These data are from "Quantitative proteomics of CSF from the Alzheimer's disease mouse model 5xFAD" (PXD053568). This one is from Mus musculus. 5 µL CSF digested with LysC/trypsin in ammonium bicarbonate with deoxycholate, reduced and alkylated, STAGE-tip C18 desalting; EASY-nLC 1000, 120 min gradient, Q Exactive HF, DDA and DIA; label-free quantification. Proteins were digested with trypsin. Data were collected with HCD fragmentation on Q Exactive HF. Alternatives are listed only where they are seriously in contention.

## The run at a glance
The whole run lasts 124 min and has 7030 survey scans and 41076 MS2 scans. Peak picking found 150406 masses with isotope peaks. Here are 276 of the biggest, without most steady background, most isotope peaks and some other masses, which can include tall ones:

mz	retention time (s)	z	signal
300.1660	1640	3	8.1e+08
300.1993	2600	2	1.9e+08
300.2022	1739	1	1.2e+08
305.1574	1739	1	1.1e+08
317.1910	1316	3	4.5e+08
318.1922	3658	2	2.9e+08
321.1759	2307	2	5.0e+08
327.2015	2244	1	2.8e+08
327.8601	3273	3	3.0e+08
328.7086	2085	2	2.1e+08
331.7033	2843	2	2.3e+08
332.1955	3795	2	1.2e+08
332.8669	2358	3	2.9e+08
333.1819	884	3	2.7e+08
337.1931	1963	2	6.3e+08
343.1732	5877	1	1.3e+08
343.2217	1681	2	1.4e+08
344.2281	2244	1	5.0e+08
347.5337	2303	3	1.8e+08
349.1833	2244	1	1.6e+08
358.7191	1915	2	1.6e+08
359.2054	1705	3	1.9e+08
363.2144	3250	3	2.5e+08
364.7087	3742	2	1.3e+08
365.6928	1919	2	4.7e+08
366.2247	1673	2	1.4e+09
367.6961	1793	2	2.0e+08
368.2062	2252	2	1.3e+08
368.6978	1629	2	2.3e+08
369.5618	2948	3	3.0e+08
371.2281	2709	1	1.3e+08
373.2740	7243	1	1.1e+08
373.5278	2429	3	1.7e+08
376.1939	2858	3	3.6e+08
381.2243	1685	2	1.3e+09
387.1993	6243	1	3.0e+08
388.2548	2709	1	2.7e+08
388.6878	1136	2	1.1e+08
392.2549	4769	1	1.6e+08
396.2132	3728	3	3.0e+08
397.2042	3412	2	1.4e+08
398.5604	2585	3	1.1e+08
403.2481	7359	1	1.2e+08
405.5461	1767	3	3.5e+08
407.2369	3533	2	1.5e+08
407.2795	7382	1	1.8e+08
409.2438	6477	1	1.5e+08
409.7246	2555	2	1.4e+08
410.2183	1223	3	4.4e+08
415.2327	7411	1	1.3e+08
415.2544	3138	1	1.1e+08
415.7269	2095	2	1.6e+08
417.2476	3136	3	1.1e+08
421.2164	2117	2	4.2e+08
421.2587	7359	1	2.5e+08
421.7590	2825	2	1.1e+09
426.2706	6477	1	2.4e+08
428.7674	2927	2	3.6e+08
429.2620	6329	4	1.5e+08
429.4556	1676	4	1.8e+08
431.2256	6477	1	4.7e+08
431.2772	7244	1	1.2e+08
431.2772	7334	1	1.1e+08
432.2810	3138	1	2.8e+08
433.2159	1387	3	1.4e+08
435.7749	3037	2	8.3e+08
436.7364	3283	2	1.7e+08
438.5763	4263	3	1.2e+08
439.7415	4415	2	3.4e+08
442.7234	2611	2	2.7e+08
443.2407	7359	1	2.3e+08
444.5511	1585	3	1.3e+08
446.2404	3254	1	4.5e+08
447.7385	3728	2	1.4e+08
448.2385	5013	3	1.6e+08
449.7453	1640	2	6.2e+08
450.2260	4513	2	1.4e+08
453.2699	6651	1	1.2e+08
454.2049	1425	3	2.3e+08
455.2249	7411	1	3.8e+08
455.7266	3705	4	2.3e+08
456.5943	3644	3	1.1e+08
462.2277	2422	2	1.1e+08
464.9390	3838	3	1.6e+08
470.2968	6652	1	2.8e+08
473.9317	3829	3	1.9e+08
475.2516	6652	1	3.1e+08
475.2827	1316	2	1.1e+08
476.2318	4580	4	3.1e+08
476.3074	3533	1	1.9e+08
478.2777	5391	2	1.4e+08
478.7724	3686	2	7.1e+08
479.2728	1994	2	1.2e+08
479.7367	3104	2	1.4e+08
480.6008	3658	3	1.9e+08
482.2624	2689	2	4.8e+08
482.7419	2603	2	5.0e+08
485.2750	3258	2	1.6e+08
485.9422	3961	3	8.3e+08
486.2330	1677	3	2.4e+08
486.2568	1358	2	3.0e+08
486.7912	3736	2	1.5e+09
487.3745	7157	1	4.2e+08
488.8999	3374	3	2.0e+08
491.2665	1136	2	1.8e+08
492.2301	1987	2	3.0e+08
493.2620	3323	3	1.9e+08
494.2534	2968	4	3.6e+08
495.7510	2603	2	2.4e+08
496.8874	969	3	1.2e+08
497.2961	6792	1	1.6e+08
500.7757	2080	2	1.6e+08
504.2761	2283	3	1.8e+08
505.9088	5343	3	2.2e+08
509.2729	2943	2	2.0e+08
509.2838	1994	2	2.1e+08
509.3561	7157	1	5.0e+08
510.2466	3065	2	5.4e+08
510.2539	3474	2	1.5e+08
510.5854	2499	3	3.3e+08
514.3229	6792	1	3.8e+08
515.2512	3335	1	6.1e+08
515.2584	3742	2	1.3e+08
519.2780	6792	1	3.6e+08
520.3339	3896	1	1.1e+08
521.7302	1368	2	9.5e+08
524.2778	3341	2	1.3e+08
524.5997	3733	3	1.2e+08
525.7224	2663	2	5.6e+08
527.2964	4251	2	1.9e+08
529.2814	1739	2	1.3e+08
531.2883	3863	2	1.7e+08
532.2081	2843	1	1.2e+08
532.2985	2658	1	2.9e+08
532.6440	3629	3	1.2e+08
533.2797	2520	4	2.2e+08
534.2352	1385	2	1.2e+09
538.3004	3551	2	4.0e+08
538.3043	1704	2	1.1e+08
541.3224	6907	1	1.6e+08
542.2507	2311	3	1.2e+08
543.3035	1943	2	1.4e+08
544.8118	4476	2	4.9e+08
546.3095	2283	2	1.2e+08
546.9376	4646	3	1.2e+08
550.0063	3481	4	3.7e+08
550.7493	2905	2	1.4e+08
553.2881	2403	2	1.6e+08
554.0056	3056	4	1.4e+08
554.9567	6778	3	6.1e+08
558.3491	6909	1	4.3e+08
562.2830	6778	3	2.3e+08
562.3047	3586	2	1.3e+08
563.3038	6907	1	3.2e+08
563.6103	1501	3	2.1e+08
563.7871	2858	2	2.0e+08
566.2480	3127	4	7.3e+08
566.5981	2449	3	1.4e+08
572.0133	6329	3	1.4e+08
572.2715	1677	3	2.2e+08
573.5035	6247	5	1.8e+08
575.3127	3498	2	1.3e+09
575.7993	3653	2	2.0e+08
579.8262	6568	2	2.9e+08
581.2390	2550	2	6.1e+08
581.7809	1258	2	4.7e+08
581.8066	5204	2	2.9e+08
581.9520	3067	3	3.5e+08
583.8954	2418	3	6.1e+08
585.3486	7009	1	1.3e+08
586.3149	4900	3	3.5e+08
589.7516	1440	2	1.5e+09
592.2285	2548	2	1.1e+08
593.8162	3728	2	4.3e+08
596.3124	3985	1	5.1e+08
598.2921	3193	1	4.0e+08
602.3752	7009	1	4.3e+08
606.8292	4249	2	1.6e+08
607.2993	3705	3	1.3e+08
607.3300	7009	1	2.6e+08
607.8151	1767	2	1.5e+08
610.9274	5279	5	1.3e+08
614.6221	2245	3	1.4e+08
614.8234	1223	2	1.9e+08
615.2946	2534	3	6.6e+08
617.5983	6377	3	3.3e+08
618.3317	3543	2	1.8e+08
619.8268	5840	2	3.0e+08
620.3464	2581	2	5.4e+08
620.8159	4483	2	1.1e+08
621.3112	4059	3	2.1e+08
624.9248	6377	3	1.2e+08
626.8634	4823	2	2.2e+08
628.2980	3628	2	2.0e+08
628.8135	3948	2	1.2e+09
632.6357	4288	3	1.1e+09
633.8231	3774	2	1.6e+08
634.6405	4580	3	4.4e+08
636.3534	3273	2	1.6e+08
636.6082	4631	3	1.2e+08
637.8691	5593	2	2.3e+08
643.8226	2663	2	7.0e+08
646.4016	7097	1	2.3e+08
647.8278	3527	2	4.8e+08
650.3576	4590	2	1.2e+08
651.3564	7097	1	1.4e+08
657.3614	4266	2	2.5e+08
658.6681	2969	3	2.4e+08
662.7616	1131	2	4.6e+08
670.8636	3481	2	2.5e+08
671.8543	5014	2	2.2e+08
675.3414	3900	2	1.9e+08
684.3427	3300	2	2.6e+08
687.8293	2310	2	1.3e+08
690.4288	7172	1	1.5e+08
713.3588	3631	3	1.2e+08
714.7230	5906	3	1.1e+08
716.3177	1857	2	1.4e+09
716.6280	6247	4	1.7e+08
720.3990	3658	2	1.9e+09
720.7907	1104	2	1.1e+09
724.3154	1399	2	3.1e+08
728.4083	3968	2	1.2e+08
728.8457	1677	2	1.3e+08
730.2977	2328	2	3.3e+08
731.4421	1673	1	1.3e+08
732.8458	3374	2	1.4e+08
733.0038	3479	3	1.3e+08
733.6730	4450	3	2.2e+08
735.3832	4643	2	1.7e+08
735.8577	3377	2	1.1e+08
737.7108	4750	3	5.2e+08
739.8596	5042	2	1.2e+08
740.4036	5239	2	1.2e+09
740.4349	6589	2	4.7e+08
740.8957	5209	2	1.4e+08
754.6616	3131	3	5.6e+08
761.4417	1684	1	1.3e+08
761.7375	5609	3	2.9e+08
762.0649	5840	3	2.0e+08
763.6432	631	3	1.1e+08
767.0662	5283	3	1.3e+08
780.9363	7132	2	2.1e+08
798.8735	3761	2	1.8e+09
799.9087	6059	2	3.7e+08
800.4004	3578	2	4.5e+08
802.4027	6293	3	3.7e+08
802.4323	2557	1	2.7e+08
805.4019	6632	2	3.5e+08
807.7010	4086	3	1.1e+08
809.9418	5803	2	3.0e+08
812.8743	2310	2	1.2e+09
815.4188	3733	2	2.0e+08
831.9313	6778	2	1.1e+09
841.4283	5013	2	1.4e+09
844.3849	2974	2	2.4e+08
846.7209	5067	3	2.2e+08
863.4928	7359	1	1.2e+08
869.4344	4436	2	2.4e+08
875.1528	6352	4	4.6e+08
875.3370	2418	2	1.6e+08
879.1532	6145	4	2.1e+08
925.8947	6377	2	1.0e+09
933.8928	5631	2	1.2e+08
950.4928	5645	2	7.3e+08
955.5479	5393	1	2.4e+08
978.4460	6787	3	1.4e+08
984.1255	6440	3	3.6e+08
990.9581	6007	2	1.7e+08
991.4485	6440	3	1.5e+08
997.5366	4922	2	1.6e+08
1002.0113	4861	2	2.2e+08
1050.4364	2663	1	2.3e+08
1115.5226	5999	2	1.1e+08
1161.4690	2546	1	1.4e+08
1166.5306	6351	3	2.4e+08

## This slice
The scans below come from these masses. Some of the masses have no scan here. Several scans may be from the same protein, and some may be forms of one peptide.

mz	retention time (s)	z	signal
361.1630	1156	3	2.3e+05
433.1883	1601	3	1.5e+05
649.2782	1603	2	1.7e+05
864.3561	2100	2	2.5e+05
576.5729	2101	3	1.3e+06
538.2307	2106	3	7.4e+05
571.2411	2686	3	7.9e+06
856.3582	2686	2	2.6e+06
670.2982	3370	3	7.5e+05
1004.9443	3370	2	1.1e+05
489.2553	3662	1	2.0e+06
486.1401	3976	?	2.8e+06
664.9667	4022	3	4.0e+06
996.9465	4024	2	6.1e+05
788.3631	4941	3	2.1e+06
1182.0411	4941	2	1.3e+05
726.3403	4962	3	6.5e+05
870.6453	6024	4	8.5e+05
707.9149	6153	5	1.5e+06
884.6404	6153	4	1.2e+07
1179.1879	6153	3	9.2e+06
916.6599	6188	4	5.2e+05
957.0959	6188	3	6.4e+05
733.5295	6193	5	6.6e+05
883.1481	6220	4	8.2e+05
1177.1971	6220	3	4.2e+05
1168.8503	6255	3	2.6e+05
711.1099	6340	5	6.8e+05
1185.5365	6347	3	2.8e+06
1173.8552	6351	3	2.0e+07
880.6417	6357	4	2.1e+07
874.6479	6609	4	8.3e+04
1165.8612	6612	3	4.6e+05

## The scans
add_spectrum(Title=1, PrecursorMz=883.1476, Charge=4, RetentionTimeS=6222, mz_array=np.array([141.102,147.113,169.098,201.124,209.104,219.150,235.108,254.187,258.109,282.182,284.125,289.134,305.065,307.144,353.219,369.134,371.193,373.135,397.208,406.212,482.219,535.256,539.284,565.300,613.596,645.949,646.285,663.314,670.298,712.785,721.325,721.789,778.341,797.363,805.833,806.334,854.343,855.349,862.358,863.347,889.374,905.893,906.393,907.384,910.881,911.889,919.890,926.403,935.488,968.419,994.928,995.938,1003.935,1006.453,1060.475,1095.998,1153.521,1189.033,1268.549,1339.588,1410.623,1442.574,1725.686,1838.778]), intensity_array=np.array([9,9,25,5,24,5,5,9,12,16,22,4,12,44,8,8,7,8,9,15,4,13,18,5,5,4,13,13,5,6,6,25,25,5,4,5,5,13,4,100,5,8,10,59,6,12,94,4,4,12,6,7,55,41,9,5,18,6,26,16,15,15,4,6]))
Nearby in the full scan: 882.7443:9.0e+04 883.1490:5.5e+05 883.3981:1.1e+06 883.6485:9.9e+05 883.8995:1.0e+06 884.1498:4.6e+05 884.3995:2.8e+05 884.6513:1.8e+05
Interpretation: AHC[Carbamidomethyl]LSEVEHDTM[Dioxidation]PADLPAIAADFVEDQEVC[Carbamidomethyl]K
Confidence: strong, 85%
From: Albumin (Alb, P07724)
Ions assigned: 147.113 y1, 307.144 y2, 406.212 y3, 535.256 y4, 663.314 y5, 778.341 y6, 907.384 y7, 1006.453 y8, 1153.521 y9, 1268.549 y10, 1339.588 y11, 670.298 y11^2+, 1410.623 y12, 209.104 b2, 369.134 b3, 482.219 b4, 797.363 b7, 926.403 b8, 1442.574 b12, 721.789 b12^2+, 805.833 b14^2+, 1725.686 b15, 863.347 b15^2+, 1838.778 b16, 919.890 b16^2+, 613.596 b16^3+, 968.419 b17^2+, 645.949 b17^3+, 1003.935 b18^2+, 1060.475 b19^2+, 1095.998 b20^2+, 1189.033 b22^2+, 289.134 y2-H2O, 646.285 y5-NH3, 889.374 y7-H2O, 712.785 b12-H2O^2+, 854.343 b15-H2O^2+, 910.881 b16-H2O^2+, 994.928 b18-H2O^2+, 141.102 PA-CO internal, 169.098 PA internal, 201.124 LS internal, 258.109 QE internal, 282.182 LPA internal, 284.125 PAD internal, 353.219 PAIA internal, 371.193 IAAD internal, 373.135 EDQ internal, 397.208 PADL internal, 539.284 PAIAAD internal, 565.300 PADLPA internal, 806.334 b14^2+ iso1

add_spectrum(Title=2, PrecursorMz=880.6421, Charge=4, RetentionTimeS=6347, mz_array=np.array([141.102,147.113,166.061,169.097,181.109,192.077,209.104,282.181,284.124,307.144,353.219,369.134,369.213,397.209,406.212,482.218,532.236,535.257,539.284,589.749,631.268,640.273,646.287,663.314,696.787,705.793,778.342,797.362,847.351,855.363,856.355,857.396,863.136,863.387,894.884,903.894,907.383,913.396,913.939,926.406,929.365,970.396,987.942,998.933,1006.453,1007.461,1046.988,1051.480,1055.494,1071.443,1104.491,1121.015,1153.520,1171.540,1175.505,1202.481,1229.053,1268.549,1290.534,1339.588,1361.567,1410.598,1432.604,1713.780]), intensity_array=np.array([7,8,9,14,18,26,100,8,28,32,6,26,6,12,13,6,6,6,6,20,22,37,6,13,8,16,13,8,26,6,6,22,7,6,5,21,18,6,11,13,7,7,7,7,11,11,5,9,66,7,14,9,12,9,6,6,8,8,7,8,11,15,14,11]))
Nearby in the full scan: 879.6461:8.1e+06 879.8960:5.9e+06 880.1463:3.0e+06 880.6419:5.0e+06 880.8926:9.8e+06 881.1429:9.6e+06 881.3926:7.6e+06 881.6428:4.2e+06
Compared with scan 1, the neutral mass is about 10.02 Da lighter. Shared peaks include that scan's y2, y3, y4, y5, y6, y7, y8 and y9.
Interpretation: AHC[Carbamidomethyl]LSEVEHDTMPADLPAIAADFVEDQEVC[Carbamidomethyl]K, carrying a sodium ion in place of a proton (+21.982 Da) at an undetermined site
Confidence: strong, 90%
From: Albumin (Alb, P07724)
Ions assigned: 147.113 y1, 307.144 y2, 406.212 y3, 535.257 y4, 663.314 y5, 778.342 y6, 907.383 y7, 1006.453 y8, 1153.520 y9, 1290.534 y10, 1361.567 y11, 1432.604 y12, 1713.780 y15, 857.396 y15^2+, 913.939 y16^2+, 1055.494 y19^2+, 1121.015 y20^2+, 1171.540 y21^2+, 1229.053 y22^2+, 1104.491 y29^3+, 209.104 b2, 369.134 b3, 482.218 b4, 797.362 b7, 926.406 b8, 532.236 b9^2+, 589.749 b10^2+, 640.273 b11^2+, 705.793 b12^2+, 847.351 b15^2+, 903.894 b16^2+, 987.942 b18^2+, 646.287 y5-NH3, 1046.988 y19-NH3^2+, 631.268 b11-H2O^2+, 696.787 b12-H2O^2+, 894.884 b16-H2O^2+, 181.109 a2, 141.102 PA-CO internal, 169.097 PA internal, 282.181 LPA internal, 284.124 PAD internal, 353.219 PAIA internal, 397.209 PADL internal, 1007.461 y8 iso1

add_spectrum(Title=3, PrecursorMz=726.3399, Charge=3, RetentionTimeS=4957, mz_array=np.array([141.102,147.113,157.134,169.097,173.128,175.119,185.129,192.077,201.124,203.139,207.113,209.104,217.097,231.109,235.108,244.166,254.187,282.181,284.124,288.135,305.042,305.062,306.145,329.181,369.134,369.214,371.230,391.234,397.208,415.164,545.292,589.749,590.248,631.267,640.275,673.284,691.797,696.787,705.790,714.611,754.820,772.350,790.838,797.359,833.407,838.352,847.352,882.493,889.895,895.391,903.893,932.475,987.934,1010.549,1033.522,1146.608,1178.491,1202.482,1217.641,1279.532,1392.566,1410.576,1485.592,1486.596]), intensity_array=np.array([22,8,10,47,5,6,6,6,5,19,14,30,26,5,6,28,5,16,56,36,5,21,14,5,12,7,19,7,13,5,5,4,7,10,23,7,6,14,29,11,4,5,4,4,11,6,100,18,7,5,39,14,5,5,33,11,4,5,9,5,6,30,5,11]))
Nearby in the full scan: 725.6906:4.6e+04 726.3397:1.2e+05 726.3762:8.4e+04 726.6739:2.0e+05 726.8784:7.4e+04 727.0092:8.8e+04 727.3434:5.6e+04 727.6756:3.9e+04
Relative to scan 2, the neutral mass is about 1342.54 Da lighter. Shared peaks include that scan's b3, b7, b10^2+, b11^2+, b12^2+, b15^2+, b16^2+ and b18^2+. Moved by the same mass: that scan's y15 to 371.230 (y4 here).
Interpretation: AHC[Carbamidomethyl]LSEVEHDTMPADLPAIA
Confidence: strong, 90%
From: Albumin (Alb, P07724)
Ions assigned: 203.139 y2, 371.230 y4, 209.104 b2, 369.134 b3, 797.359 b7, 1178.491 b10, 589.749 b10^2+, 1279.532 b11, 640.275 b11^2+, 1410.576 b12, 705.790 b12^2+, 847.352 b15^2+, 903.893 b16^2+, 987.934 b18^2+, 185.129 y2-H2O, 631.267 b11-H2O^2+, 1392.566 b12-H2O, 696.787 b12-H2O^2+, 838.352 b15-H2O^2+, 282.181 LPA internal, 284.124 PAD internal, 397.208 PADL internal, 415.164 MPAD internal

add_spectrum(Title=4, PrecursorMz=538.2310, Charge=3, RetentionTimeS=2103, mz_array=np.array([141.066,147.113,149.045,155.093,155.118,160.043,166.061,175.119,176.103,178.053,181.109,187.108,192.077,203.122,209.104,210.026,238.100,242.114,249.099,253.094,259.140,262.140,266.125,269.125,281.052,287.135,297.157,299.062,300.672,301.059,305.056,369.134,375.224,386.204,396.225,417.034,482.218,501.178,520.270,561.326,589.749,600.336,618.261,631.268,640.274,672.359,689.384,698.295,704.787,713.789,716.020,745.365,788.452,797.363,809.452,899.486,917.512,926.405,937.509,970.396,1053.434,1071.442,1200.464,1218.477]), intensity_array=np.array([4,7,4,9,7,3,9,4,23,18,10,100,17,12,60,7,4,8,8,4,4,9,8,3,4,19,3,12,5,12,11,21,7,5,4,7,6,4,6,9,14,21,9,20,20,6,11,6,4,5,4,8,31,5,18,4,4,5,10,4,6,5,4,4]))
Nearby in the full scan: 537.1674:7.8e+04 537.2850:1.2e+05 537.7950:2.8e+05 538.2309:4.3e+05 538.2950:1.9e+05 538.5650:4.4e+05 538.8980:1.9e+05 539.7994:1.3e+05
Compared with scan 3, the neutral mass is about 564.33 Da lighter. Recurring here: scan 3's b2, b3, b7, b10^2+ and b11^2+.
Interpretation: AHC[Carbamidomethyl]LSEVEHDTM[Oxidation]PA
Confidence: very strong, 99%
From: Albumin (Alb, P07724)
Ions assigned: 187.108 y2, 209.104 b2, 369.134 b3, 482.218 b4, 698.295 b6, 797.363 b7, 926.405 b8, 589.749 b10^2+, 640.274 b11^2+, 713.789 b12^2+, 631.268 b11-H2O^2+, 704.787 b12-H2O^2+, 181.109 a2, 501.178 HDTM[Oxidation] internal

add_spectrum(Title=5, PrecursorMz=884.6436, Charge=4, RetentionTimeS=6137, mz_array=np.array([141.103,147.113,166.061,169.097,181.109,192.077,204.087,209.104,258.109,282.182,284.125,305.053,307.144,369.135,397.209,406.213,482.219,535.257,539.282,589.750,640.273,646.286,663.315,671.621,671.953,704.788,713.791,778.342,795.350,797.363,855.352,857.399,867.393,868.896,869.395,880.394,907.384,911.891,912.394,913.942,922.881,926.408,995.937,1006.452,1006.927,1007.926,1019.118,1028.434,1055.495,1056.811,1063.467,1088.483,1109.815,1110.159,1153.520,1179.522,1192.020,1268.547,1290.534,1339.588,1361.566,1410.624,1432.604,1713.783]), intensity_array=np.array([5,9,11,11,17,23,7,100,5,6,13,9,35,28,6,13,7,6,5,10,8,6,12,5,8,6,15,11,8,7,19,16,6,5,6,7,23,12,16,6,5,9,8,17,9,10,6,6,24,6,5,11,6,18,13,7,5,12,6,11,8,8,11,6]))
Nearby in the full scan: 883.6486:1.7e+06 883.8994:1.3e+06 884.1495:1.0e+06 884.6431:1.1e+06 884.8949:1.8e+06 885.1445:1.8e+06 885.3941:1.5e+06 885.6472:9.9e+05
Relative to scan 2, the neutral mass is about 16.01 Da heavier. The peaks in common include that scan's y9, y10, y11, y12, y15, y15^2+, y16^2+ and y19^2+. Moved by the same mass, divided by the ion's charge: scan 2's b12^2+ to 713.791, b15^2+ to 855.352, b16^2+ to 911.891, b18^2+ to 995.937, y29^3+ to 1109.815.
Interpretation: AHC[Carbamidomethyl]LSEVEHDTM[Oxidation]PADLPAIAADFVEDQEVC[Carbamidomethyl]K with a sodium ion in place of a proton (+21.982 Da) (unlocalised)
Confidence: strong, 90%
From: Albumin (Alb, P07724)
Ions assigned: 147.113 y1, 307.144 y2, 406.213 y3, 535.257 y4, 663.315 y5, 778.342 y6, 907.384 y7, 1006.452 y8, 1153.520 y9, 1290.534 y10, 1361.566 y11, 1432.604 y12, 1713.783 y15, 857.399 y15^2+, 913.942 y16^2+, 1055.495 y19^2+, 1109.815 y29^3+, 209.104 b2, 369.135 b3, 482.219 b4, 797.363 b7, 926.408 b8, 1063.467 b9, 589.750 b10^2+, 640.273 b11^2+, 713.791 b12^2+, 855.352 b15^2+, 911.891 b16^2+, 995.937 b18^2+, 1192.020 b22^2+, 646.286 y5-NH3, 1410.624 y25-H2O^2+, 704.788 b12-H2O^2+, 181.109 a2, 880.394 precursor-NH3^4+, 141.103 PA-CO internal, 169.097 PA internal, 258.109 QE internal, 282.182 LPA internal, 284.125 PAD internal, 397.209 PADL internal, 912.394 b16^2+ iso1, 1110.159 y29^3+ iso1

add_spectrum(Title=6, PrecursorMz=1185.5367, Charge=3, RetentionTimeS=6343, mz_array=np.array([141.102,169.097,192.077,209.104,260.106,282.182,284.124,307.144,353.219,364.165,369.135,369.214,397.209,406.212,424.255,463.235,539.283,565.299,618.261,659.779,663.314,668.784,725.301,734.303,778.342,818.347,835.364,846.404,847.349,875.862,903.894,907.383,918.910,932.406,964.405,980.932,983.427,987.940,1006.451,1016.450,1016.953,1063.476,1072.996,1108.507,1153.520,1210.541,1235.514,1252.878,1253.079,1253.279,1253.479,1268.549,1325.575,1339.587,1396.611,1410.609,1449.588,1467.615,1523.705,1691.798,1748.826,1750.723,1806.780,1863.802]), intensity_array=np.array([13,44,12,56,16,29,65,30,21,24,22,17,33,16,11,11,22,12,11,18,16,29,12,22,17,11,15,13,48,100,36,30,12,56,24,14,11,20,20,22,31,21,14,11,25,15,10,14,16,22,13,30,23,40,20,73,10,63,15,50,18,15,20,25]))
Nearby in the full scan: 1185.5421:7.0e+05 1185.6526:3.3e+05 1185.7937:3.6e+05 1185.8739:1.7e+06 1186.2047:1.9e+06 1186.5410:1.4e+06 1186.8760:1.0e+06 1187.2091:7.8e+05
Interpretation: AHC[Carbamidomethyl]LSE[Carbamidomethyl]VEHDTMPADLPAIAADFVEDQEVC[Carbamidomethyl]K
Confidence: very weak, 30%
Runners-up: AHC[Carbamidomethyl]LSEVE[Carbamidomethyl]HDTMPADLPAIAADFVEDQEVC[Carbamidomethyl]K [very weak, 30%]; AHC[Carbamidomethyl]LSEVEH[Carbamidomethyl]DTMPADLPAIAADFVEDQEVC[Carbamidomethyl]K [very weak, 5%]
From: Albumin (Alb, P07724), if the peptide is right
Ions assigned for the first candidate: 307.144 y2, 406.212 y3, 663.314 y5, 778.342 y6, 907.383 y7, 1006.451 y8, 1153.520 y9, 1268.549 y10, 1339.587 y11, 1523.705 y13, 1691.798 y15, 846.404 y15^2+, 209.104 b2, 369.135 b3, 983.427 b8, 1235.514 b10, 618.261 b10^2+, 668.784 b11^2+, 734.303 b12^2+, 818.347 b14^2+, 1750.723 b15, 875.862 b15^2+, 1863.802 b16, 932.406 b16^2+, 980.932 b17^2+, 1016.450 b18^2+, 1072.996 b19^2+, 1108.507 b20^2+, 659.779 b11-H2O^2+, 1449.588 b12-H2O, 725.301 b12-H2O^2+, 141.102 PA-CO internal, 169.097 PA internal, 260.106 VC[Carbamidomethyl] internal, 282.182 LPA internal, 284.124 PAD internal, 353.219 PAIA internal, 397.209 PADL internal, 424.255 PAIAA internal, 539.283 PAIAAD internal, 565.299 PADLPA internal, 1016.953 b18^2+ iso1

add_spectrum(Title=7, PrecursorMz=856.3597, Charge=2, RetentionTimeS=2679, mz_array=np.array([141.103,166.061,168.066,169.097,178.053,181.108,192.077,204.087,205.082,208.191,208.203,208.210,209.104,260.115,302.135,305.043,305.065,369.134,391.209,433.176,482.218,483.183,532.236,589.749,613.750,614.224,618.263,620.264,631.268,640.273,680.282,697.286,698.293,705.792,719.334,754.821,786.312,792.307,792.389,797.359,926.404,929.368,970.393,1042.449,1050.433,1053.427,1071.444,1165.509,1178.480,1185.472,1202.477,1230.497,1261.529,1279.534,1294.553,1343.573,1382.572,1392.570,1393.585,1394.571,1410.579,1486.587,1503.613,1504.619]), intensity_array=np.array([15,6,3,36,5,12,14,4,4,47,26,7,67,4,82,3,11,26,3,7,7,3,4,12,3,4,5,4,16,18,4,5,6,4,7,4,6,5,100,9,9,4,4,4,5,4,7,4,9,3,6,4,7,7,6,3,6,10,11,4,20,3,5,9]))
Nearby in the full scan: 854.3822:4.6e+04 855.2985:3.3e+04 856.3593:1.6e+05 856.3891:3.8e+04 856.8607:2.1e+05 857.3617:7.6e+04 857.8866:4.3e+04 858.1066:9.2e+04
Compared with scan 3, this peptide measures about 465.29 Da lighter. Shared peaks include that scan's b3, b7, b10, b10^2+, b11, b11^2+, b12 and b12^2+.
Interpretation: AHC[Carbamidomethyl]LSEVEHDTMPAD
Confidence: very strong, 99%
From: Albumin (Alb, P07724)
Ions assigned: 205.082 y2, 302.135 y3, 433.176 y4, 786.312 y7, 1230.497 y11, 1343.573 y12, 1503.613 y13, 209.104 b2, 369.134 b3, 482.218 b4, 698.293 b6, 797.359 b7, 926.404 b8, 532.236 b9^2+, 1178.480 b10, 589.749 b10^2+, 1279.534 b11, 640.273 b11^2+, 1410.579 b12, 705.792 b12^2+, 680.282 b6-H2O, 1261.529 b11-H2O, 631.268 b11-H2O^2+, 1392.570 b12-H2O, 181.108 a2, 141.103 PA-CO internal, 169.097 PA internal, 483.183 EHDT internal, 1393.585 b12-H2O iso1, 1504.619 y13 iso1

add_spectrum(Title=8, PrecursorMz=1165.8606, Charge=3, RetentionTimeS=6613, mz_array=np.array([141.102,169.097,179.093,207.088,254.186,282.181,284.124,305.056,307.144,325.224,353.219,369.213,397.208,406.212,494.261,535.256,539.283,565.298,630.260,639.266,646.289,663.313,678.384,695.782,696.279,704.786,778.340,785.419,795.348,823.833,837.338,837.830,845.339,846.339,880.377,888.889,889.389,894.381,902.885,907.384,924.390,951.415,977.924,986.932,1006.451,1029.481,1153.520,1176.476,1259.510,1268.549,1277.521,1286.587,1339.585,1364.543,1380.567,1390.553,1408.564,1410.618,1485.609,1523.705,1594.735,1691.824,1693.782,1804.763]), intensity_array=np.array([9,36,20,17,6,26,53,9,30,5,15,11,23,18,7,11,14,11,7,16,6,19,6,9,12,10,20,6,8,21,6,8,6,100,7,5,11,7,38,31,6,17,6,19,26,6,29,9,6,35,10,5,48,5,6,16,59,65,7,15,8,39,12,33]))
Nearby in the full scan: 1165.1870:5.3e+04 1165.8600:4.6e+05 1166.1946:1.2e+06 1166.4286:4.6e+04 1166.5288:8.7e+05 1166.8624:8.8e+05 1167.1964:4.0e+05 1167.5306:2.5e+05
Compared with scan 5, the neutral mass is about 39.99 Da lighter. Recurring here: that scan's y2, y3, y4, y5, y6, y7, y8 and y9.
Interpretation: AH[Oxidation]C[Carbamidomethyl]LS[Dehydrated]EVEHDTMPADLPAIAADFVEDQEVC[Carbamidomethyl]K
Confidence: strong, 90%
From: Albumin (Alb, P07724)
Ions assigned: 307.144 y2, 406.212 y3, 535.256 y4, 663.313 y5, 778.340 y6, 907.384 y7, 1006.451 y8, 1153.520 y9, 1268.549 y10, 1339.585 y11, 1410.618 y12, 1523.705 y13, 1594.735 y14, 1286.587 y23^2+, 284.124 b5^2+, 696.279 b6, 795.348 b7, 924.390 b8, 1176.476 b10, 1277.521 b11, 639.266 b11^2+, 1408.564 b12, 704.786 b12^2+, 846.339 b15^2+, 1804.763 b16, 902.885 b16^2+, 951.415 b17^2+, 986.932 b18^2+, 646.289 y5-NH3, 207.088 b2-H2O, 1259.510 b11-H2O, 630.260 b11-H2O^2+, 1390.553 b12-H2O, 695.782 b12-H2O^2+, 837.338 b15-H2O^2+, 977.924 b18-H2O^2+, 1380.567 a12, 141.102 PA-CO internal, 169.097 PA internal, 282.181 LPA internal, 353.219 PAIA internal, 397.208 PADL internal, 494.261 PADLP internal, 539.283 PAIAAD internal, 565.298 PADLPA internal

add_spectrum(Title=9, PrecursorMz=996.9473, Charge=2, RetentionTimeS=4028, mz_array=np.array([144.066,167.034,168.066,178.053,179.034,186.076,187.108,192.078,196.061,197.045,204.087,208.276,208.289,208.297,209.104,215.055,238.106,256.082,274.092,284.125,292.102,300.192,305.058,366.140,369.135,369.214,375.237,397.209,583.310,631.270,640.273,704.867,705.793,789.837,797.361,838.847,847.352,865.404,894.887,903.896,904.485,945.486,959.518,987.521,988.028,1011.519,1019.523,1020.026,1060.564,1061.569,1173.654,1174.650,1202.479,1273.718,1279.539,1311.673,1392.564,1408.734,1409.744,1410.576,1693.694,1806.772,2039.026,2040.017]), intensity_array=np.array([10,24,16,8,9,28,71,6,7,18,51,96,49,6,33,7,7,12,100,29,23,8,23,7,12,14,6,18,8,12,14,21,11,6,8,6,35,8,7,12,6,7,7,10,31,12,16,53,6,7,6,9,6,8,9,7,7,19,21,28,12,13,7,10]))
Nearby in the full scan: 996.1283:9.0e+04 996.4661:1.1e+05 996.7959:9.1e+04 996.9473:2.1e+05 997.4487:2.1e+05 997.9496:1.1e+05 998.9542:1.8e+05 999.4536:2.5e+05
Relative to scan 3, the neutral mass is about 184.12 Da lighter. Recurring here: scan 3's b3, b7, b11, b11^2+, b12, b12^2+, b15^2+ and b16^2+. Shifted by that mass: scan 3's y4 to 187.108 (y2 here).
Interpretation: AHC[Carbamidomethyl]LSEVEHDTMPADLPA
Confidence: strong, 90%
From: Albumin (Alb, P07724)
Ions assigned: 187.108 y2, 300.192 y3, 583.310 y6, 209.104 b2, 369.135 b3, 797.361 b7, 1279.539 b11, 640.273 b11^2+, 1410.576 b12, 705.793 b12^2+, 789.837 b14^2+, 1693.694 b15, 847.352 b15^2+, 1806.772 b16, 903.896 b16^2+, 397.209 y4-H2O, 631.270 b11-H2O^2+, 1392.564 b12-H2O, 894.887 b16-H2O^2+, 284.125 PAD internal

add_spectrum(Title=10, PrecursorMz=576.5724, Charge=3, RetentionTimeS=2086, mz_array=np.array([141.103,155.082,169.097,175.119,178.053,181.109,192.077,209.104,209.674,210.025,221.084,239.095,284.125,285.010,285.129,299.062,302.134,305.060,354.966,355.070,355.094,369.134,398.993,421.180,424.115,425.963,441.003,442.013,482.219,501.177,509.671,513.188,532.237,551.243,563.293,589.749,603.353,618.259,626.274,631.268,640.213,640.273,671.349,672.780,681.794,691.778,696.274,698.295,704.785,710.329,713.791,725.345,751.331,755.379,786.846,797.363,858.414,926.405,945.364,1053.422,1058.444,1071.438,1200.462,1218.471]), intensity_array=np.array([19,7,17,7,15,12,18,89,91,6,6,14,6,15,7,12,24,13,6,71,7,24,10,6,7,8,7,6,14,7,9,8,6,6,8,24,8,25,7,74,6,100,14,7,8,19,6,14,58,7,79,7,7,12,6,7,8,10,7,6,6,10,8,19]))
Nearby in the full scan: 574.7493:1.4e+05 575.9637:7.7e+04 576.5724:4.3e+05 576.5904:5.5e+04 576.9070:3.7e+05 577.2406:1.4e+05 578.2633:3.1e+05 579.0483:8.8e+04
Relative to scan 7, this peptide measures about 15.99 Da heavier. The peaks in common include that scan's b4, b6, b7, b8, b9^2+, b10^2+, b11^2+ and y3. Shifted by that mass, divided by the ion's charge: that scan's b12^2+ to 713.791.
Interpretation: AHC[Carbamidomethyl]LSEVEHDTM[Oxidation]PAD
Confidence: very strong, 99%
From: Albumin (Alb, P07724)
Ions assigned: 302.134 y3, 209.104 b2, 369.134 b3, 482.219 b4, 285.129 b5^2+, 698.295 b6, 797.363 b7, 926.405 b8, 532.237 b9^2+, 589.749 b10^2+, 640.273 b11^2+, 713.791 b12^2+, 284.125 y3-H2O, 551.243 b5-H2O, 631.268 b11-H2O^2+, 704.785 b12-H2O^2+, 181.109 a2, 141.103 PA-CO internal, 169.097 PA internal, 501.177 HDTM[Oxidation] internal

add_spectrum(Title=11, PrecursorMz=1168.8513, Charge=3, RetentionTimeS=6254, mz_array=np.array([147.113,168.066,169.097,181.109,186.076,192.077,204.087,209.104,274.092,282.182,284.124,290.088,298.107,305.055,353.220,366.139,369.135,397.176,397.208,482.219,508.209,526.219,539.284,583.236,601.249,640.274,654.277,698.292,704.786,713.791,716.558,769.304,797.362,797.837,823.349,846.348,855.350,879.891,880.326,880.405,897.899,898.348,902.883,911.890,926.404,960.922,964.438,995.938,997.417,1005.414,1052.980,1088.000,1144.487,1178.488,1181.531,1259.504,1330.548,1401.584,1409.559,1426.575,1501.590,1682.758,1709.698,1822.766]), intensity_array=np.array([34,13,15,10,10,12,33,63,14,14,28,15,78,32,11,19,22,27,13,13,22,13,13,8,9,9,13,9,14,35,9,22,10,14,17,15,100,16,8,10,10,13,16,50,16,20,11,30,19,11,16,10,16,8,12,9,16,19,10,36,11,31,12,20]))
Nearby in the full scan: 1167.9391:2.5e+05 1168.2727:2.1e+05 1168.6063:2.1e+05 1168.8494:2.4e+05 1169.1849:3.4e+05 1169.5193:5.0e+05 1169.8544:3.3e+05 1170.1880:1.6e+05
Against scan 5, this peptide measures about 31.01 Da lighter. Recurring here: that scan's b7, b8, b11^2+, b12^2+, b15^2+, b16^2+, b18^2+ and y1. Moved by the same mass: scan 5's y10 to 1259.504, y11 to 1330.548, y12 to 1401.584, y15 to 1682.758.
Interpretation: AHC[Carbamidomethyl]LSEVEHDTM[Oxidation]PADLPAIAADFVEDQEVC[Trioxidation]K
Confidence: strong, 90%
From: Albumin (Alb, P07724)
Ions assigned: 147.113 y1, 298.107 y2, 397.176 y3, 526.219 y4, 654.277 y5, 769.304 y6, 898.348 y7, 997.417 y8, 1144.487 y9, 1259.504 y10, 1330.548 y11, 1401.584 y12, 1682.758 y15, 209.104 b2, 369.135 b3, 482.219 b4, 698.292 b6, 797.362 b7, 926.404 b8, 1178.488 b10, 640.274 b11^2+, 1426.575 b12, 713.791 b12^2+, 797.837 b14^2+, 1709.698 b15, 855.350 b15^2+, 1822.766 b16, 911.890 b16^2+, 995.938 b18^2+, 1088.000 b20^2+, 508.209 y4-H2O, 704.786 b12-H2O^2+, 846.348 b15-H2O^2+, 902.883 b16-H2O^2+, 181.109 a2, 169.097 PA internal, 282.182 LPA internal, 284.124 PAD internal, 353.220 PAIA internal, 397.208 PADL internal, 539.284 PAIAAD internal

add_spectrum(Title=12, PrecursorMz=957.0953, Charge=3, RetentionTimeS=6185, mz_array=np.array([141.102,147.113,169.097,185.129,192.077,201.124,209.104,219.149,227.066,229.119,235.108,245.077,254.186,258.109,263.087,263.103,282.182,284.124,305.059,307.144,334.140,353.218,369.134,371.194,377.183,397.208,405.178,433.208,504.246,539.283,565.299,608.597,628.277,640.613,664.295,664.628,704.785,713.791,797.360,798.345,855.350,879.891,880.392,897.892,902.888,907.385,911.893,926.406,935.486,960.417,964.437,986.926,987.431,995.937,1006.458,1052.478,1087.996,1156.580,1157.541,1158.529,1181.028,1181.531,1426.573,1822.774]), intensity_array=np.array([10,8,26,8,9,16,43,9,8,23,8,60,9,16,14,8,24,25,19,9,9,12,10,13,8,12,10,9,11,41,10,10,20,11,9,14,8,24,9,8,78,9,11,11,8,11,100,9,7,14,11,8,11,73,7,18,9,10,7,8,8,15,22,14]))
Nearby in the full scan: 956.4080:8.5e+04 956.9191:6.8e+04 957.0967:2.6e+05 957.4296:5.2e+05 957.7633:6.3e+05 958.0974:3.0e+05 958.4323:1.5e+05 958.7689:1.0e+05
Compared with scan 10, the neutral mass is about 1141.57 Da heavier. Shared peaks include scan 10's b2, b3, b7, b8 and b12^2+.
Interpretation: AHC[Carbamidomethyl]LSEVEHDTM[Oxidation]PADLPAIAADFVED
Confidence: strong, 95%
From: Albumin (Alb, P07724)
Ions assigned: 263.087 y2, 209.104 b2, 369.134 b3, 797.360 b7, 926.406 b8, 1426.573 b12, 713.791 b12^2+, 855.350 b15^2+, 1822.774 b16, 911.893 b16^2+, 960.417 b17^2+, 995.937 b18^2+, 1052.478 b19^2+, 1087.996 b20^2+, 1181.028 b22^2+, 245.077 y2-H2O, 704.785 b12-H2O^2+, 902.888 b16-H2O^2+, 986.926 b18-H2O^2+, 141.102 PA-CO internal, 169.097 PA internal, 185.129 AI internal, 201.124 LS internal, 229.119 EV internal, 235.108 DF-CO internal, 258.109 AAD internal, 263.103 DF internal, 282.182 LPA internal, 284.124 PAD internal, 334.140 ADF internal, 353.218 PAIA internal, 371.194 IAAD internal, 397.208 PADL internal, 405.178 AADF internal, 433.208 ADFV internal, 539.283 PAIAAD internal, 565.299 PADLPA internal, 987.431 b18-H2O^2+ iso1, 1181.531 b22^2+ iso1

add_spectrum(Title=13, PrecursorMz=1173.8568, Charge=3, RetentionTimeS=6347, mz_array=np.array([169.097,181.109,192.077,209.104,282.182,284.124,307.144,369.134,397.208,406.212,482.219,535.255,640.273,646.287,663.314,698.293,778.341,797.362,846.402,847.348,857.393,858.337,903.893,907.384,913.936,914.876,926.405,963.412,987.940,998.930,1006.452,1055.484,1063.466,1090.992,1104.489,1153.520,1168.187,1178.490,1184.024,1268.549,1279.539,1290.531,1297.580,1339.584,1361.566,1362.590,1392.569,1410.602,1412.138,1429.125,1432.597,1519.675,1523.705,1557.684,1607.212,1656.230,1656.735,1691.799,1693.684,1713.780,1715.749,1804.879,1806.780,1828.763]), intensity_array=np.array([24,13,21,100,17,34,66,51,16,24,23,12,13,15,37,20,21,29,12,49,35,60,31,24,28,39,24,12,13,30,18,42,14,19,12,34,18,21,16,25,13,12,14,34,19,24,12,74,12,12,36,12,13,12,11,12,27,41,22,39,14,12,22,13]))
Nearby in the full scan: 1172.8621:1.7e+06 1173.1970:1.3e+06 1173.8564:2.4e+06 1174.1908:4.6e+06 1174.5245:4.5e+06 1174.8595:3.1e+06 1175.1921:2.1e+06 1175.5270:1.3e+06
The same neutral mass and time as scan 2, whose y10, y11, y12, y15, y15^2+, y16^2+, y19^2+ and y29^3+ recur. So it is probably the same peptide, although on its own this scan gives no match.
Interpretation: unknown

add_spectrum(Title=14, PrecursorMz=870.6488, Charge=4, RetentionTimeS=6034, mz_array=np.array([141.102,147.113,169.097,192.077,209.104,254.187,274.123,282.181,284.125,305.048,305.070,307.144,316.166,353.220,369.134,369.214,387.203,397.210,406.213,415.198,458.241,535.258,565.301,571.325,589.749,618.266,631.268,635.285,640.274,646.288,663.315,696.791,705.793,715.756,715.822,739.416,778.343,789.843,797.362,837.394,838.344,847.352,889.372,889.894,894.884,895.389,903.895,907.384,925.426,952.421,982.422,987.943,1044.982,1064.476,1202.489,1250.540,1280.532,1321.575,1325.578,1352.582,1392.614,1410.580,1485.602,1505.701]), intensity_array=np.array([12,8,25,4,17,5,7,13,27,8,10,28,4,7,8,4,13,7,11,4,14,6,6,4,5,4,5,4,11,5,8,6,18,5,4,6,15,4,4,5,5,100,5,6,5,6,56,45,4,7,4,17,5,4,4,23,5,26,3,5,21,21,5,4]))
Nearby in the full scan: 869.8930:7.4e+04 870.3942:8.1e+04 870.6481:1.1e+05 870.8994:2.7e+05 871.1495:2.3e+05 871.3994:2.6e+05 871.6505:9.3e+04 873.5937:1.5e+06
Relative to scan 8, the neutral mass is about 15.99 Da lighter. Recurring here: that scan's y2, y3, y4, y5, y6 and y7.
Interpretation: AHC[Carbamidomethyl]LSEVEHDTMPADLPAIAAD[Dehydrated]FVEDQEVC[Carbamidomethyl]K
Confidence: strong, 85%
From: Albumin (Alb, P07724)
Ions assigned: 147.113 y1, 307.144 y2, 406.213 y3, 535.258 y4, 663.315 y5, 778.343 y6, 907.384 y7, 1250.540 y10, 1321.575 y11, 1392.614 y12, 1505.701 y13, 837.394 y15^2+, 209.104 b2, 369.134 b3, 797.362 b7, 589.749 b10^2+, 640.274 b11^2+, 1410.580 b12, 705.793 b12^2+, 789.843 b14^2+, 847.352 b15^2+, 903.895 b16^2+, 952.421 b17^2+, 635.285 b17^3+, 987.943 b18^2+, 646.288 y5-NH3, 889.372 y7-H2O, 631.268 b11-H2O^2+, 696.791 b12-H2O^2+, 838.344 b15-H2O^2+, 894.884 b16-H2O^2+, 141.102 PA-CO internal, 169.097 PA internal, 274.123 C[Carbamidomethyl]L internal, 282.181 LPA internal, 284.125 PAD internal, 353.220 PAIA internal, 397.210 PADL internal, 415.198 AD[Dehydrated]FV internal, 565.301 PADLPA internal, 895.389 b16-H2O^2+ iso1

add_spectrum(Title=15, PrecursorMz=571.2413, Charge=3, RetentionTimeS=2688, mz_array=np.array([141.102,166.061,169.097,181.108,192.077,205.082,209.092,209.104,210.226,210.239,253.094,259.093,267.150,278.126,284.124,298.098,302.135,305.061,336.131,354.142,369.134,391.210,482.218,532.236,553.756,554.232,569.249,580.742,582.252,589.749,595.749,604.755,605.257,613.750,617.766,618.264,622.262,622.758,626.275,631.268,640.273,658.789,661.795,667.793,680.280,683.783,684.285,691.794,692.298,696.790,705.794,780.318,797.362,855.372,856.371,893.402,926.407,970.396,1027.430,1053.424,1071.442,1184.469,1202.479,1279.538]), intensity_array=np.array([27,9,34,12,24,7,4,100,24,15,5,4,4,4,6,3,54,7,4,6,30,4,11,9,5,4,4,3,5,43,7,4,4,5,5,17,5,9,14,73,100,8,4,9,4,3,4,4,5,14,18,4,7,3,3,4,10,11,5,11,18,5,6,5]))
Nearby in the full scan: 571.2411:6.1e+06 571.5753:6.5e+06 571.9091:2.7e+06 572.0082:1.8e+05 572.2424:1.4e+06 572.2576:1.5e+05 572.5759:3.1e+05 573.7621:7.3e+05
The same neutral mass as scan 7, in a different charge state and at about the same time. The peaks in common include that scan's b8, b9^2+, b10^2+, b11, b11^2+, b12^2+, y2 and y3.
Interpretation: AHC[Carbamidomethyl]LSEVEHDTMPAD
Confidence: very strong, 99%
From: Albumin (Alb, P07724)
Ions assigned: 205.082 y2, 302.135 y3, 209.104 b2, 369.134 b3, 482.218 b4, 569.249 b5, 797.362 b7, 926.407 b8, 532.236 b9^2+, 589.749 b10^2+, 1279.538 b11, 640.273 b11^2+, 705.794 b12^2+, 284.124 y3-H2O, 680.280 b6-H2O, 580.742 b10-H2O^2+, 631.268 b11-H2O^2+, 696.790 b12-H2O^2+, 181.108 a2, 141.102 PA-CO internal, 169.097 PA internal, 253.094 HD internal, 298.098 HC[Carbamidomethyl] internal, 336.131 HDT-H2O internal, 354.142 HDT internal

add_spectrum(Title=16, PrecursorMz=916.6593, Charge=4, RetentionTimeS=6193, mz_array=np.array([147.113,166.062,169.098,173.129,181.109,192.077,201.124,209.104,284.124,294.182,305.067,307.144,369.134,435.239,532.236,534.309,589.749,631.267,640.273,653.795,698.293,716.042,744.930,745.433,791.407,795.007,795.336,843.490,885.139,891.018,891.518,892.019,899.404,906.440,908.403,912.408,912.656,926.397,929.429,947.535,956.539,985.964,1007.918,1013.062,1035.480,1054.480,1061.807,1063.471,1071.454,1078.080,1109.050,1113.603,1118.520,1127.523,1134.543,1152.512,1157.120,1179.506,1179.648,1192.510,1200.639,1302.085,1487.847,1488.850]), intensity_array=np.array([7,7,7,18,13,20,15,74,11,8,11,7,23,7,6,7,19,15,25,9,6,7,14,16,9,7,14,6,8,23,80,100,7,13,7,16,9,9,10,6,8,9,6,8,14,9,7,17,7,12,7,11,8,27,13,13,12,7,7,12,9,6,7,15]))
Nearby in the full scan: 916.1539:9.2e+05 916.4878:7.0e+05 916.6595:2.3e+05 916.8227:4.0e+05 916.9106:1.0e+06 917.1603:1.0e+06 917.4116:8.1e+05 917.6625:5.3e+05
Interpretation: unidentified

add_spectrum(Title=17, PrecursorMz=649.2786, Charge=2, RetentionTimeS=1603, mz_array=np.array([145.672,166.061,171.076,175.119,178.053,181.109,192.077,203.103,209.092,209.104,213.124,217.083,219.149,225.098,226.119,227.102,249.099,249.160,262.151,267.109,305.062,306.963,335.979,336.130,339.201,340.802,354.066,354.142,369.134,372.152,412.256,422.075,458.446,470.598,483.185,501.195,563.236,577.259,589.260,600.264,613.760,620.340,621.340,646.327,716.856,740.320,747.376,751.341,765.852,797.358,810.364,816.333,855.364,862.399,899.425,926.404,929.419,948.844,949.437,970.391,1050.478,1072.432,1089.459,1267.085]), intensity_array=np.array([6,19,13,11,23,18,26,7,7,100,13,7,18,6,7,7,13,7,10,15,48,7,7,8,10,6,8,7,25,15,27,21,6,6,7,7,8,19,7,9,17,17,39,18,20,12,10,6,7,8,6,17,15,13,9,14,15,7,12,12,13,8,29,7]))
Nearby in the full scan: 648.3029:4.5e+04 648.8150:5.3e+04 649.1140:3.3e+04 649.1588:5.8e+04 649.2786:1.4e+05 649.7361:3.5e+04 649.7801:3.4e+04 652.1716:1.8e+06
Against scan 15, this peptide measures about 414.16 Da lighter. Recurring here: that scan's b2, b3, b7 and b8.
Interpretation: AHC[Carbamidomethyl]LSEVEHDT
Confidence: very strong, 99%
From: Albumin (Alb, P07724)
Ions assigned: 372.152 y3, 501.195 y4, 600.264 y5, 816.333 y7, 929.419 y8, 1089.459 y9, 613.760 y10^2+, 209.104 b2, 369.134 b3, 797.358 b7, 926.404 b8, 217.083 y2-H2O, 354.142 y3-H2O, 483.185 y4-H2O, 181.109 a2

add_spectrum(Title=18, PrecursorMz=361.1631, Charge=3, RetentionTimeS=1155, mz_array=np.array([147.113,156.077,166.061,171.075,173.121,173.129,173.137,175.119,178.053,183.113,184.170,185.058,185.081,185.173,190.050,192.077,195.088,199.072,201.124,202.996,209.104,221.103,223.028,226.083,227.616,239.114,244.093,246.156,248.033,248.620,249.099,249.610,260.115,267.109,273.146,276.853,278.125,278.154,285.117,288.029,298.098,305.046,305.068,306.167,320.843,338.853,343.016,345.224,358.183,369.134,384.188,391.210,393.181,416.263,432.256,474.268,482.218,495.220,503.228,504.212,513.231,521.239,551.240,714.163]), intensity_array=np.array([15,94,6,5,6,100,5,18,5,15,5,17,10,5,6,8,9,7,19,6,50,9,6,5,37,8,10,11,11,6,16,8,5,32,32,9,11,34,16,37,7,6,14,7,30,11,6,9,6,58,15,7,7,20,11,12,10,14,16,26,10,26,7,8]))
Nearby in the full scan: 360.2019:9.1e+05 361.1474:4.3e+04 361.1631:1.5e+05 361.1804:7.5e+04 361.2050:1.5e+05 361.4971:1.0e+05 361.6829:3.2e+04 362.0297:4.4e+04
Relative to scan 17, this peptide measures about 216.08 Da lighter. The peaks in common include that scan's b2 and b3. Shifted by that mass: scan 17's y3 to 156.077 (y1 here), y4 to 285.117 (y2 here), y5 to 384.188 (y3 here).
Interpretation: AHC[Carbamidomethyl]LSEVEH
Confidence: very strong, 99%
From: Albumin (Alb, P07724)
Ions assigned: 156.077 y1, 285.117 y2, 384.188 y3, 513.231 y4, 209.104 b2, 369.134 b3, 482.218 b4, 267.109 y2-H2O, 495.220 y4-H2O, 551.240 b5-H2O

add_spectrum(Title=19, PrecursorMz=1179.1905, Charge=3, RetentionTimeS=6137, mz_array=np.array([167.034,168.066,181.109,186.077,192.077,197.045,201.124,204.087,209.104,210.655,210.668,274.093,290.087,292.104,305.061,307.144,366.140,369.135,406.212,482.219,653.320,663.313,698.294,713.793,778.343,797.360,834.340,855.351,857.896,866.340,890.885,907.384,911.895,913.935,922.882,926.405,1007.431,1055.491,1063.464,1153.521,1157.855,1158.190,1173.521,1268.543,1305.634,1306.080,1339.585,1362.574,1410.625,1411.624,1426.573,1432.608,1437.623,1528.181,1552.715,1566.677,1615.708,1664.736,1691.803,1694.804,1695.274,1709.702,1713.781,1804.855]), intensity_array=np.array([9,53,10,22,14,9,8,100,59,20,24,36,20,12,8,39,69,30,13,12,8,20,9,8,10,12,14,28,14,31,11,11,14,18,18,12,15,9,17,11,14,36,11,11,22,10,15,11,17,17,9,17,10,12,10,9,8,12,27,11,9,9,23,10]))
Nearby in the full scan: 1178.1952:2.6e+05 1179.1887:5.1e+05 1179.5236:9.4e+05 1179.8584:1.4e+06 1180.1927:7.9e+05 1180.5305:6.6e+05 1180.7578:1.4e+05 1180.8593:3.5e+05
The same neutral mass and time as scan 5, whose y5, y6, y7, y9, y12, y15, y16^2+ and y19^2+ are here too. So it is probably the same peptide, though this scan can't settle it alone.
Interpretation: not identified

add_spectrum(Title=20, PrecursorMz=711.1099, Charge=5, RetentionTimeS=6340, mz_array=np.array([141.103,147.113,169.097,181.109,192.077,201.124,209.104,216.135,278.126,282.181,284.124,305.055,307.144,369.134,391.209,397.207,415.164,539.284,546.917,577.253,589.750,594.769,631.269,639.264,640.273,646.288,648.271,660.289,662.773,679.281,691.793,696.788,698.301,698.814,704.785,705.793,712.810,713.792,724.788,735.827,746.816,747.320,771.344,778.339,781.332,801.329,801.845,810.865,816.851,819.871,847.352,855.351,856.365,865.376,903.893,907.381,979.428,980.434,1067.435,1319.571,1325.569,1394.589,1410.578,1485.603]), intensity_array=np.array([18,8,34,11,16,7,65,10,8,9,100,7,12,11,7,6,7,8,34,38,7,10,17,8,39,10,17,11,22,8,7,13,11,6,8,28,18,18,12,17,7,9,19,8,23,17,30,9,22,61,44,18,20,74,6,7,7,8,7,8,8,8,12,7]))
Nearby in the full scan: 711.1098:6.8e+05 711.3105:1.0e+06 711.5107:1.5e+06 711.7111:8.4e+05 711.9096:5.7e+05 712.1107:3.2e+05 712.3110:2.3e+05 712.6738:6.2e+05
Interpretation: AHC[Carbamidomethyl]LSEVEHDTM[Oxidation]PADLPAIAADFVEDQEVC[Carbamidomethyl]K with a calcium ion in place of two protons (+37.947 Da) (unlocalised)
Confidence: weak, 40%
Runners-up: AHC[Carbamidomethyl]LSEVEHDTMP[Oxidation]ADLPAIAADFVEDQEVC[Carbamidomethyl]K and a calcium ion in place of two protons (+37.947 Da), position not fixed by the fragments [weak, 40%]; AHC[Carbamidomethyl]LSEVEHDTMPADLP[Oxidation]AIAADFVEDQEVC[Carbamidomethyl]K, carrying a calcium ion in place of two protons (+37.947 Da) at an undetermined site [very weak, 10%]
From: Albumin (Alb, P07724)
Ions assigned for the first candidate: 147.113 y1, 307.144 y2, 778.339 y6, 907.381 y7, 724.788 y12^2+, 781.332 y13^2+, 816.851 y14^2+, 865.376 y15^2+, 979.428 y17^2+, 209.104 b2, 369.134 b3, 698.301 b6, 589.750 b10^2+, 640.273 b11^2+, 713.792 b12^2+, 855.351 b15^2+, 646.288 y5-NH3, 856.365 y15-H2O^2+, 631.269 b11-H2O^2+, 704.785 b12-H2O^2+, 181.109 a2, 282.181 LPA internal, 284.124 PAD internal, 397.207 PADL internal

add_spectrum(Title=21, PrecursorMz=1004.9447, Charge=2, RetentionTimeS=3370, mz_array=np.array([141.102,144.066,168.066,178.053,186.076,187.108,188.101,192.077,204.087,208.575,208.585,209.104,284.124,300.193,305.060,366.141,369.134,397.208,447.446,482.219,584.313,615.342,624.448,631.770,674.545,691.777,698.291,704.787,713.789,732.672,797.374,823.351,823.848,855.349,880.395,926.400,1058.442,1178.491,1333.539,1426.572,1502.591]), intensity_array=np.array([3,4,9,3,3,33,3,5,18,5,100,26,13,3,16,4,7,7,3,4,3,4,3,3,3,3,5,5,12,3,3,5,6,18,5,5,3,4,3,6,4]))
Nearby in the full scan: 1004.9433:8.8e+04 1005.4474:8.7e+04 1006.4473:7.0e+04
Compared with scan 9, the neutral mass is about 15.99 Da heavier. Shared peaks include that scan's b2, b3, y2 and y3. Shifted by that mass, divided by the ion's charge: that scan's b12 to 1426.572, b12^2+ to 713.789, b15^2+ to 855.349.
Interpretation: AHC[Carbamidomethyl]LSEVEHDTM[Oxidation]PADLPA
Confidence: very strong, 99%
From: Albumin (Alb, P07724)
Ions assigned: 187.108 y2, 300.193 y3, 209.104 b2, 369.134 b3, 482.219 b4, 698.291 b6, 926.400 b8, 1178.491 b10, 1426.572 b12, 713.789 b12^2+, 855.349 b15^2+, 397.208 y4-H2O, 704.787 b12-H2O^2+, 284.124 PAD internal

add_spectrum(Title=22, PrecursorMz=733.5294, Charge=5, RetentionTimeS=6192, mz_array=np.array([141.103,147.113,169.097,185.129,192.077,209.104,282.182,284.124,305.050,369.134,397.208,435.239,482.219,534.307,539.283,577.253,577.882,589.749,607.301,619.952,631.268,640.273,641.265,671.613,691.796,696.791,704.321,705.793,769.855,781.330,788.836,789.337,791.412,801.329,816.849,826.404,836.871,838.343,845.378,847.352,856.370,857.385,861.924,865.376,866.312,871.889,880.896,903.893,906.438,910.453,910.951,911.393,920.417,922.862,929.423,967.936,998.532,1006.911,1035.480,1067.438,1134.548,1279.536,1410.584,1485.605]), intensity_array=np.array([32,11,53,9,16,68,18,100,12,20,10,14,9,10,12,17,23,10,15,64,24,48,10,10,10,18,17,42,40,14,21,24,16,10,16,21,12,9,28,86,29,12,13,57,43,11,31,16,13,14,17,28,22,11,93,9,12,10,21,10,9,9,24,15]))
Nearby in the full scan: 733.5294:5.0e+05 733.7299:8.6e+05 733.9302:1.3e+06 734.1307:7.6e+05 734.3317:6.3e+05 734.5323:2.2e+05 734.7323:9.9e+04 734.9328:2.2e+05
Interpretation: no peptide assigned

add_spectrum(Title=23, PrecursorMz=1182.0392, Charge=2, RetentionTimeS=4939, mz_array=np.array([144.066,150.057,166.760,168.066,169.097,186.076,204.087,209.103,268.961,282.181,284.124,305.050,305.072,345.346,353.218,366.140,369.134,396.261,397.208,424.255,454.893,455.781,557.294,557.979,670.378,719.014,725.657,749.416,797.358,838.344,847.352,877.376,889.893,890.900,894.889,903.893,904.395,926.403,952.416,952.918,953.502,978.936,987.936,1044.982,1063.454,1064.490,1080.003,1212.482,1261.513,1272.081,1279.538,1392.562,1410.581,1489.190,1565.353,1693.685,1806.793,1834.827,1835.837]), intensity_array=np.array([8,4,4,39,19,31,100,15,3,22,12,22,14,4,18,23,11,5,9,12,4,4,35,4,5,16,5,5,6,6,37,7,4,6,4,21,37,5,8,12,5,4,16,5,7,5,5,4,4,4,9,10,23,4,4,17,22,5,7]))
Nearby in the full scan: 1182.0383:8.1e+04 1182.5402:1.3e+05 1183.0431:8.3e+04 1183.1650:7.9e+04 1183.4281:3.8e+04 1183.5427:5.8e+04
Relative to scan 3, this peptide measures about 186.07 Da heavier. Shared peaks include scan 3's b2, b3, b7, b11, b12, b15^2+, b16^2+ and b18^2+. Moved by the same mass: scan 3's y4 to 557.294 (y6 here).
Interpretation: AHC[Carbamidomethyl]LSEVEHDTMPADLPAIAAD
Confidence: very strong, 99%
From: Albumin (Alb, P07724)
Ions assigned: 557.294 y6, 670.378 y7, 953.502 y10, 209.103 b2, 369.134 b3, 797.358 b7, 926.403 b8, 1063.454 b9, 1279.538 b11, 1410.581 b12, 1693.685 b15, 847.352 b15^2+, 1806.793 b16, 903.893 b16^2+, 952.416 b17^2+, 987.936 b18^2+, 1080.003 b20^2+, 1261.513 b11-H2O, 1392.562 b12-H2O, 838.344 b15-H2O^2+, 894.889 b16-H2O^2+, 978.936 b18-H2O^2+, 282.181 LPA internal, 284.124 PAD internal, 353.218 PAIA internal, 397.208 PADL internal, 424.255 PAIAA internal, 904.395 b16^2+ iso1, 952.918 b17^2+ iso1

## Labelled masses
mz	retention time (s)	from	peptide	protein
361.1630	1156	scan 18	AHC[Carbamidomethyl]LSEVEH	Alb
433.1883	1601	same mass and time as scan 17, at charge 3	AHC[Carbamidomethyl]LSEVEHDT	Alb
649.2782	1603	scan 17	AHC[Carbamidomethyl]LSEVEHDT	Alb
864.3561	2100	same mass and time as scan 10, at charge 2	AHC[Carbamidomethyl]LSEVEHDTM[Oxidation]PAD	Alb
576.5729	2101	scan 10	AHC[Carbamidomethyl]LSEVEHDTM[Oxidation]PAD	Alb
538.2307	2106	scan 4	AHC[Carbamidomethyl]LSEVEHDTM[Oxidation]PA	Alb
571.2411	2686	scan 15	AHC[Carbamidomethyl]LSEVEHDTMPAD	Alb
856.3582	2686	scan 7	AHC[Carbamidomethyl]LSEVEHDTMPAD	Alb
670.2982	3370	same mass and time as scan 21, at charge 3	AHC[Carbamidomethyl]LSEVEHDTM[Oxidation]PADLPA	Alb
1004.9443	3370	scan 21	AHC[Carbamidomethyl]LSEVEHDTM[Oxidation]PADLPA	Alb
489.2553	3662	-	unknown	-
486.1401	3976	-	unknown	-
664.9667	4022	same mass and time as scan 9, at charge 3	AHC[Carbamidomethyl]LSEVEHDTMPADLPA	Alb
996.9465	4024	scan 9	AHC[Carbamidomethyl]LSEVEHDTMPADLPA	Alb
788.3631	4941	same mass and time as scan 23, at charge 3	AHC[Carbamidomethyl]LSEVEHDTMPADLPAIAAD	Alb
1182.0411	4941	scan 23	AHC[Carbamidomethyl]LSEVEHDTMPADLPAIAAD	Alb
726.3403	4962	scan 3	AHC[Carbamidomethyl]LSEVEHDTMPADLPAIA	Alb
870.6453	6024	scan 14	AHC[Carbamidomethyl]LSEVEHDTMPADLPAIAAD[Dehydrated]FVEDQEVC[Carbamidomethyl]K	Alb
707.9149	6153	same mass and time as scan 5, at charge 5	AHC[Carbamidomethyl]LSEVEHDTM[Oxidation]PADLPAIAADFVEDQEVC[Carbamidomethyl]K, carrying a sodium ion in place of a proton (+21.982 Da) at an undetermined site	Alb
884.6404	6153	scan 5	AHC[Carbamidomethyl]LSEVEHDTM[Oxidation]PADLPAIAADFVEDQEVC[Carbamidomethyl]K, carrying a sodium ion in place of a proton (+21.982 Da) at an undetermined site	Alb
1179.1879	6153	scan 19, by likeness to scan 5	AHC[Carbamidomethyl]LSEVEHDTM[Oxidation]PADLPAIAADFVEDQEVC[Carbamidomethyl]K, carrying a sodium ion in place of a proton (+21.982 Da) at an undetermined site	Alb
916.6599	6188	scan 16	unknown	-
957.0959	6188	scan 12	AHC[Carbamidomethyl]LSEVEHDTM[Oxidation]PADLPAIAADFVED	Alb
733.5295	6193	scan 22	unknown	-
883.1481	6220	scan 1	AHC[Carbamidomethyl]LSEVEHDTM[Dioxidation]PADLPAIAADFVEDQEVC[Carbamidomethyl]K	Alb
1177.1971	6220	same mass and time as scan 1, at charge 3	AHC[Carbamidomethyl]LSEVEHDTM[Dioxidation]PADLPAIAADFVEDQEVC[Carbamidomethyl]K	Alb
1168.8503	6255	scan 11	AHC[Carbamidomethyl]LSEVEHDTM[Oxidation]PADLPAIAADFVEDQEVC[Trioxidation]K	Alb
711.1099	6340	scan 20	AHC[Carbamidomethyl]LSEVEHDTM[Oxidation]PADLPAIAADFVEDQEVC[Carbamidomethyl]K plus a calcium ion in place of two protons (+37.947 Da), site not determined (site uncertain)	Alb
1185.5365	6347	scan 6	AHC[Carbamidomethyl]LSE[Carbamidomethyl]VEHDTMPADLPAIAADFVEDQEVC[Carbamidomethyl]K (only a guess)	Alb, if the peptide is right
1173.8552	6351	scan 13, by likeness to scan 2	AHC[Carbamidomethyl]LSEVEHDTMPADLPAIAADFVEDQEVC[Carbamidomethyl]K + a sodium ion in place of a proton (+21.982 Da) (site open)	Alb
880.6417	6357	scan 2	AHC[Carbamidomethyl]LSEVEHDTMPADLPAIAADFVEDQEVC[Carbamidomethyl]K with a sodium ion in place of a proton (+21.982 Da); the site is not settled	Alb
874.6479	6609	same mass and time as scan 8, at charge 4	AH[Oxidation]C[Carbamidomethyl]LS[Dehydrated]EVEHDTMPADLPAIAADFVEDQEVC[Carbamidomethyl]K	Alb
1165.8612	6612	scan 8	AH[Oxidation]C[Carbamidomethyl]LS[Dehydrated]EVEHDTMPADLPAIAADFVEDQEVC[Carbamidomethyl]K	Alb

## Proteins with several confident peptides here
- Scans 1, 2, 3, 4, 5, 7, 8, 9, 10, 11, 12, 14, 15, 17, 18, 20, 21 and 23: 9 peptides of Albumin (Alb, P07724). These scans cover residues 311-341 of its 608 residues. Scan 6 may belong here too.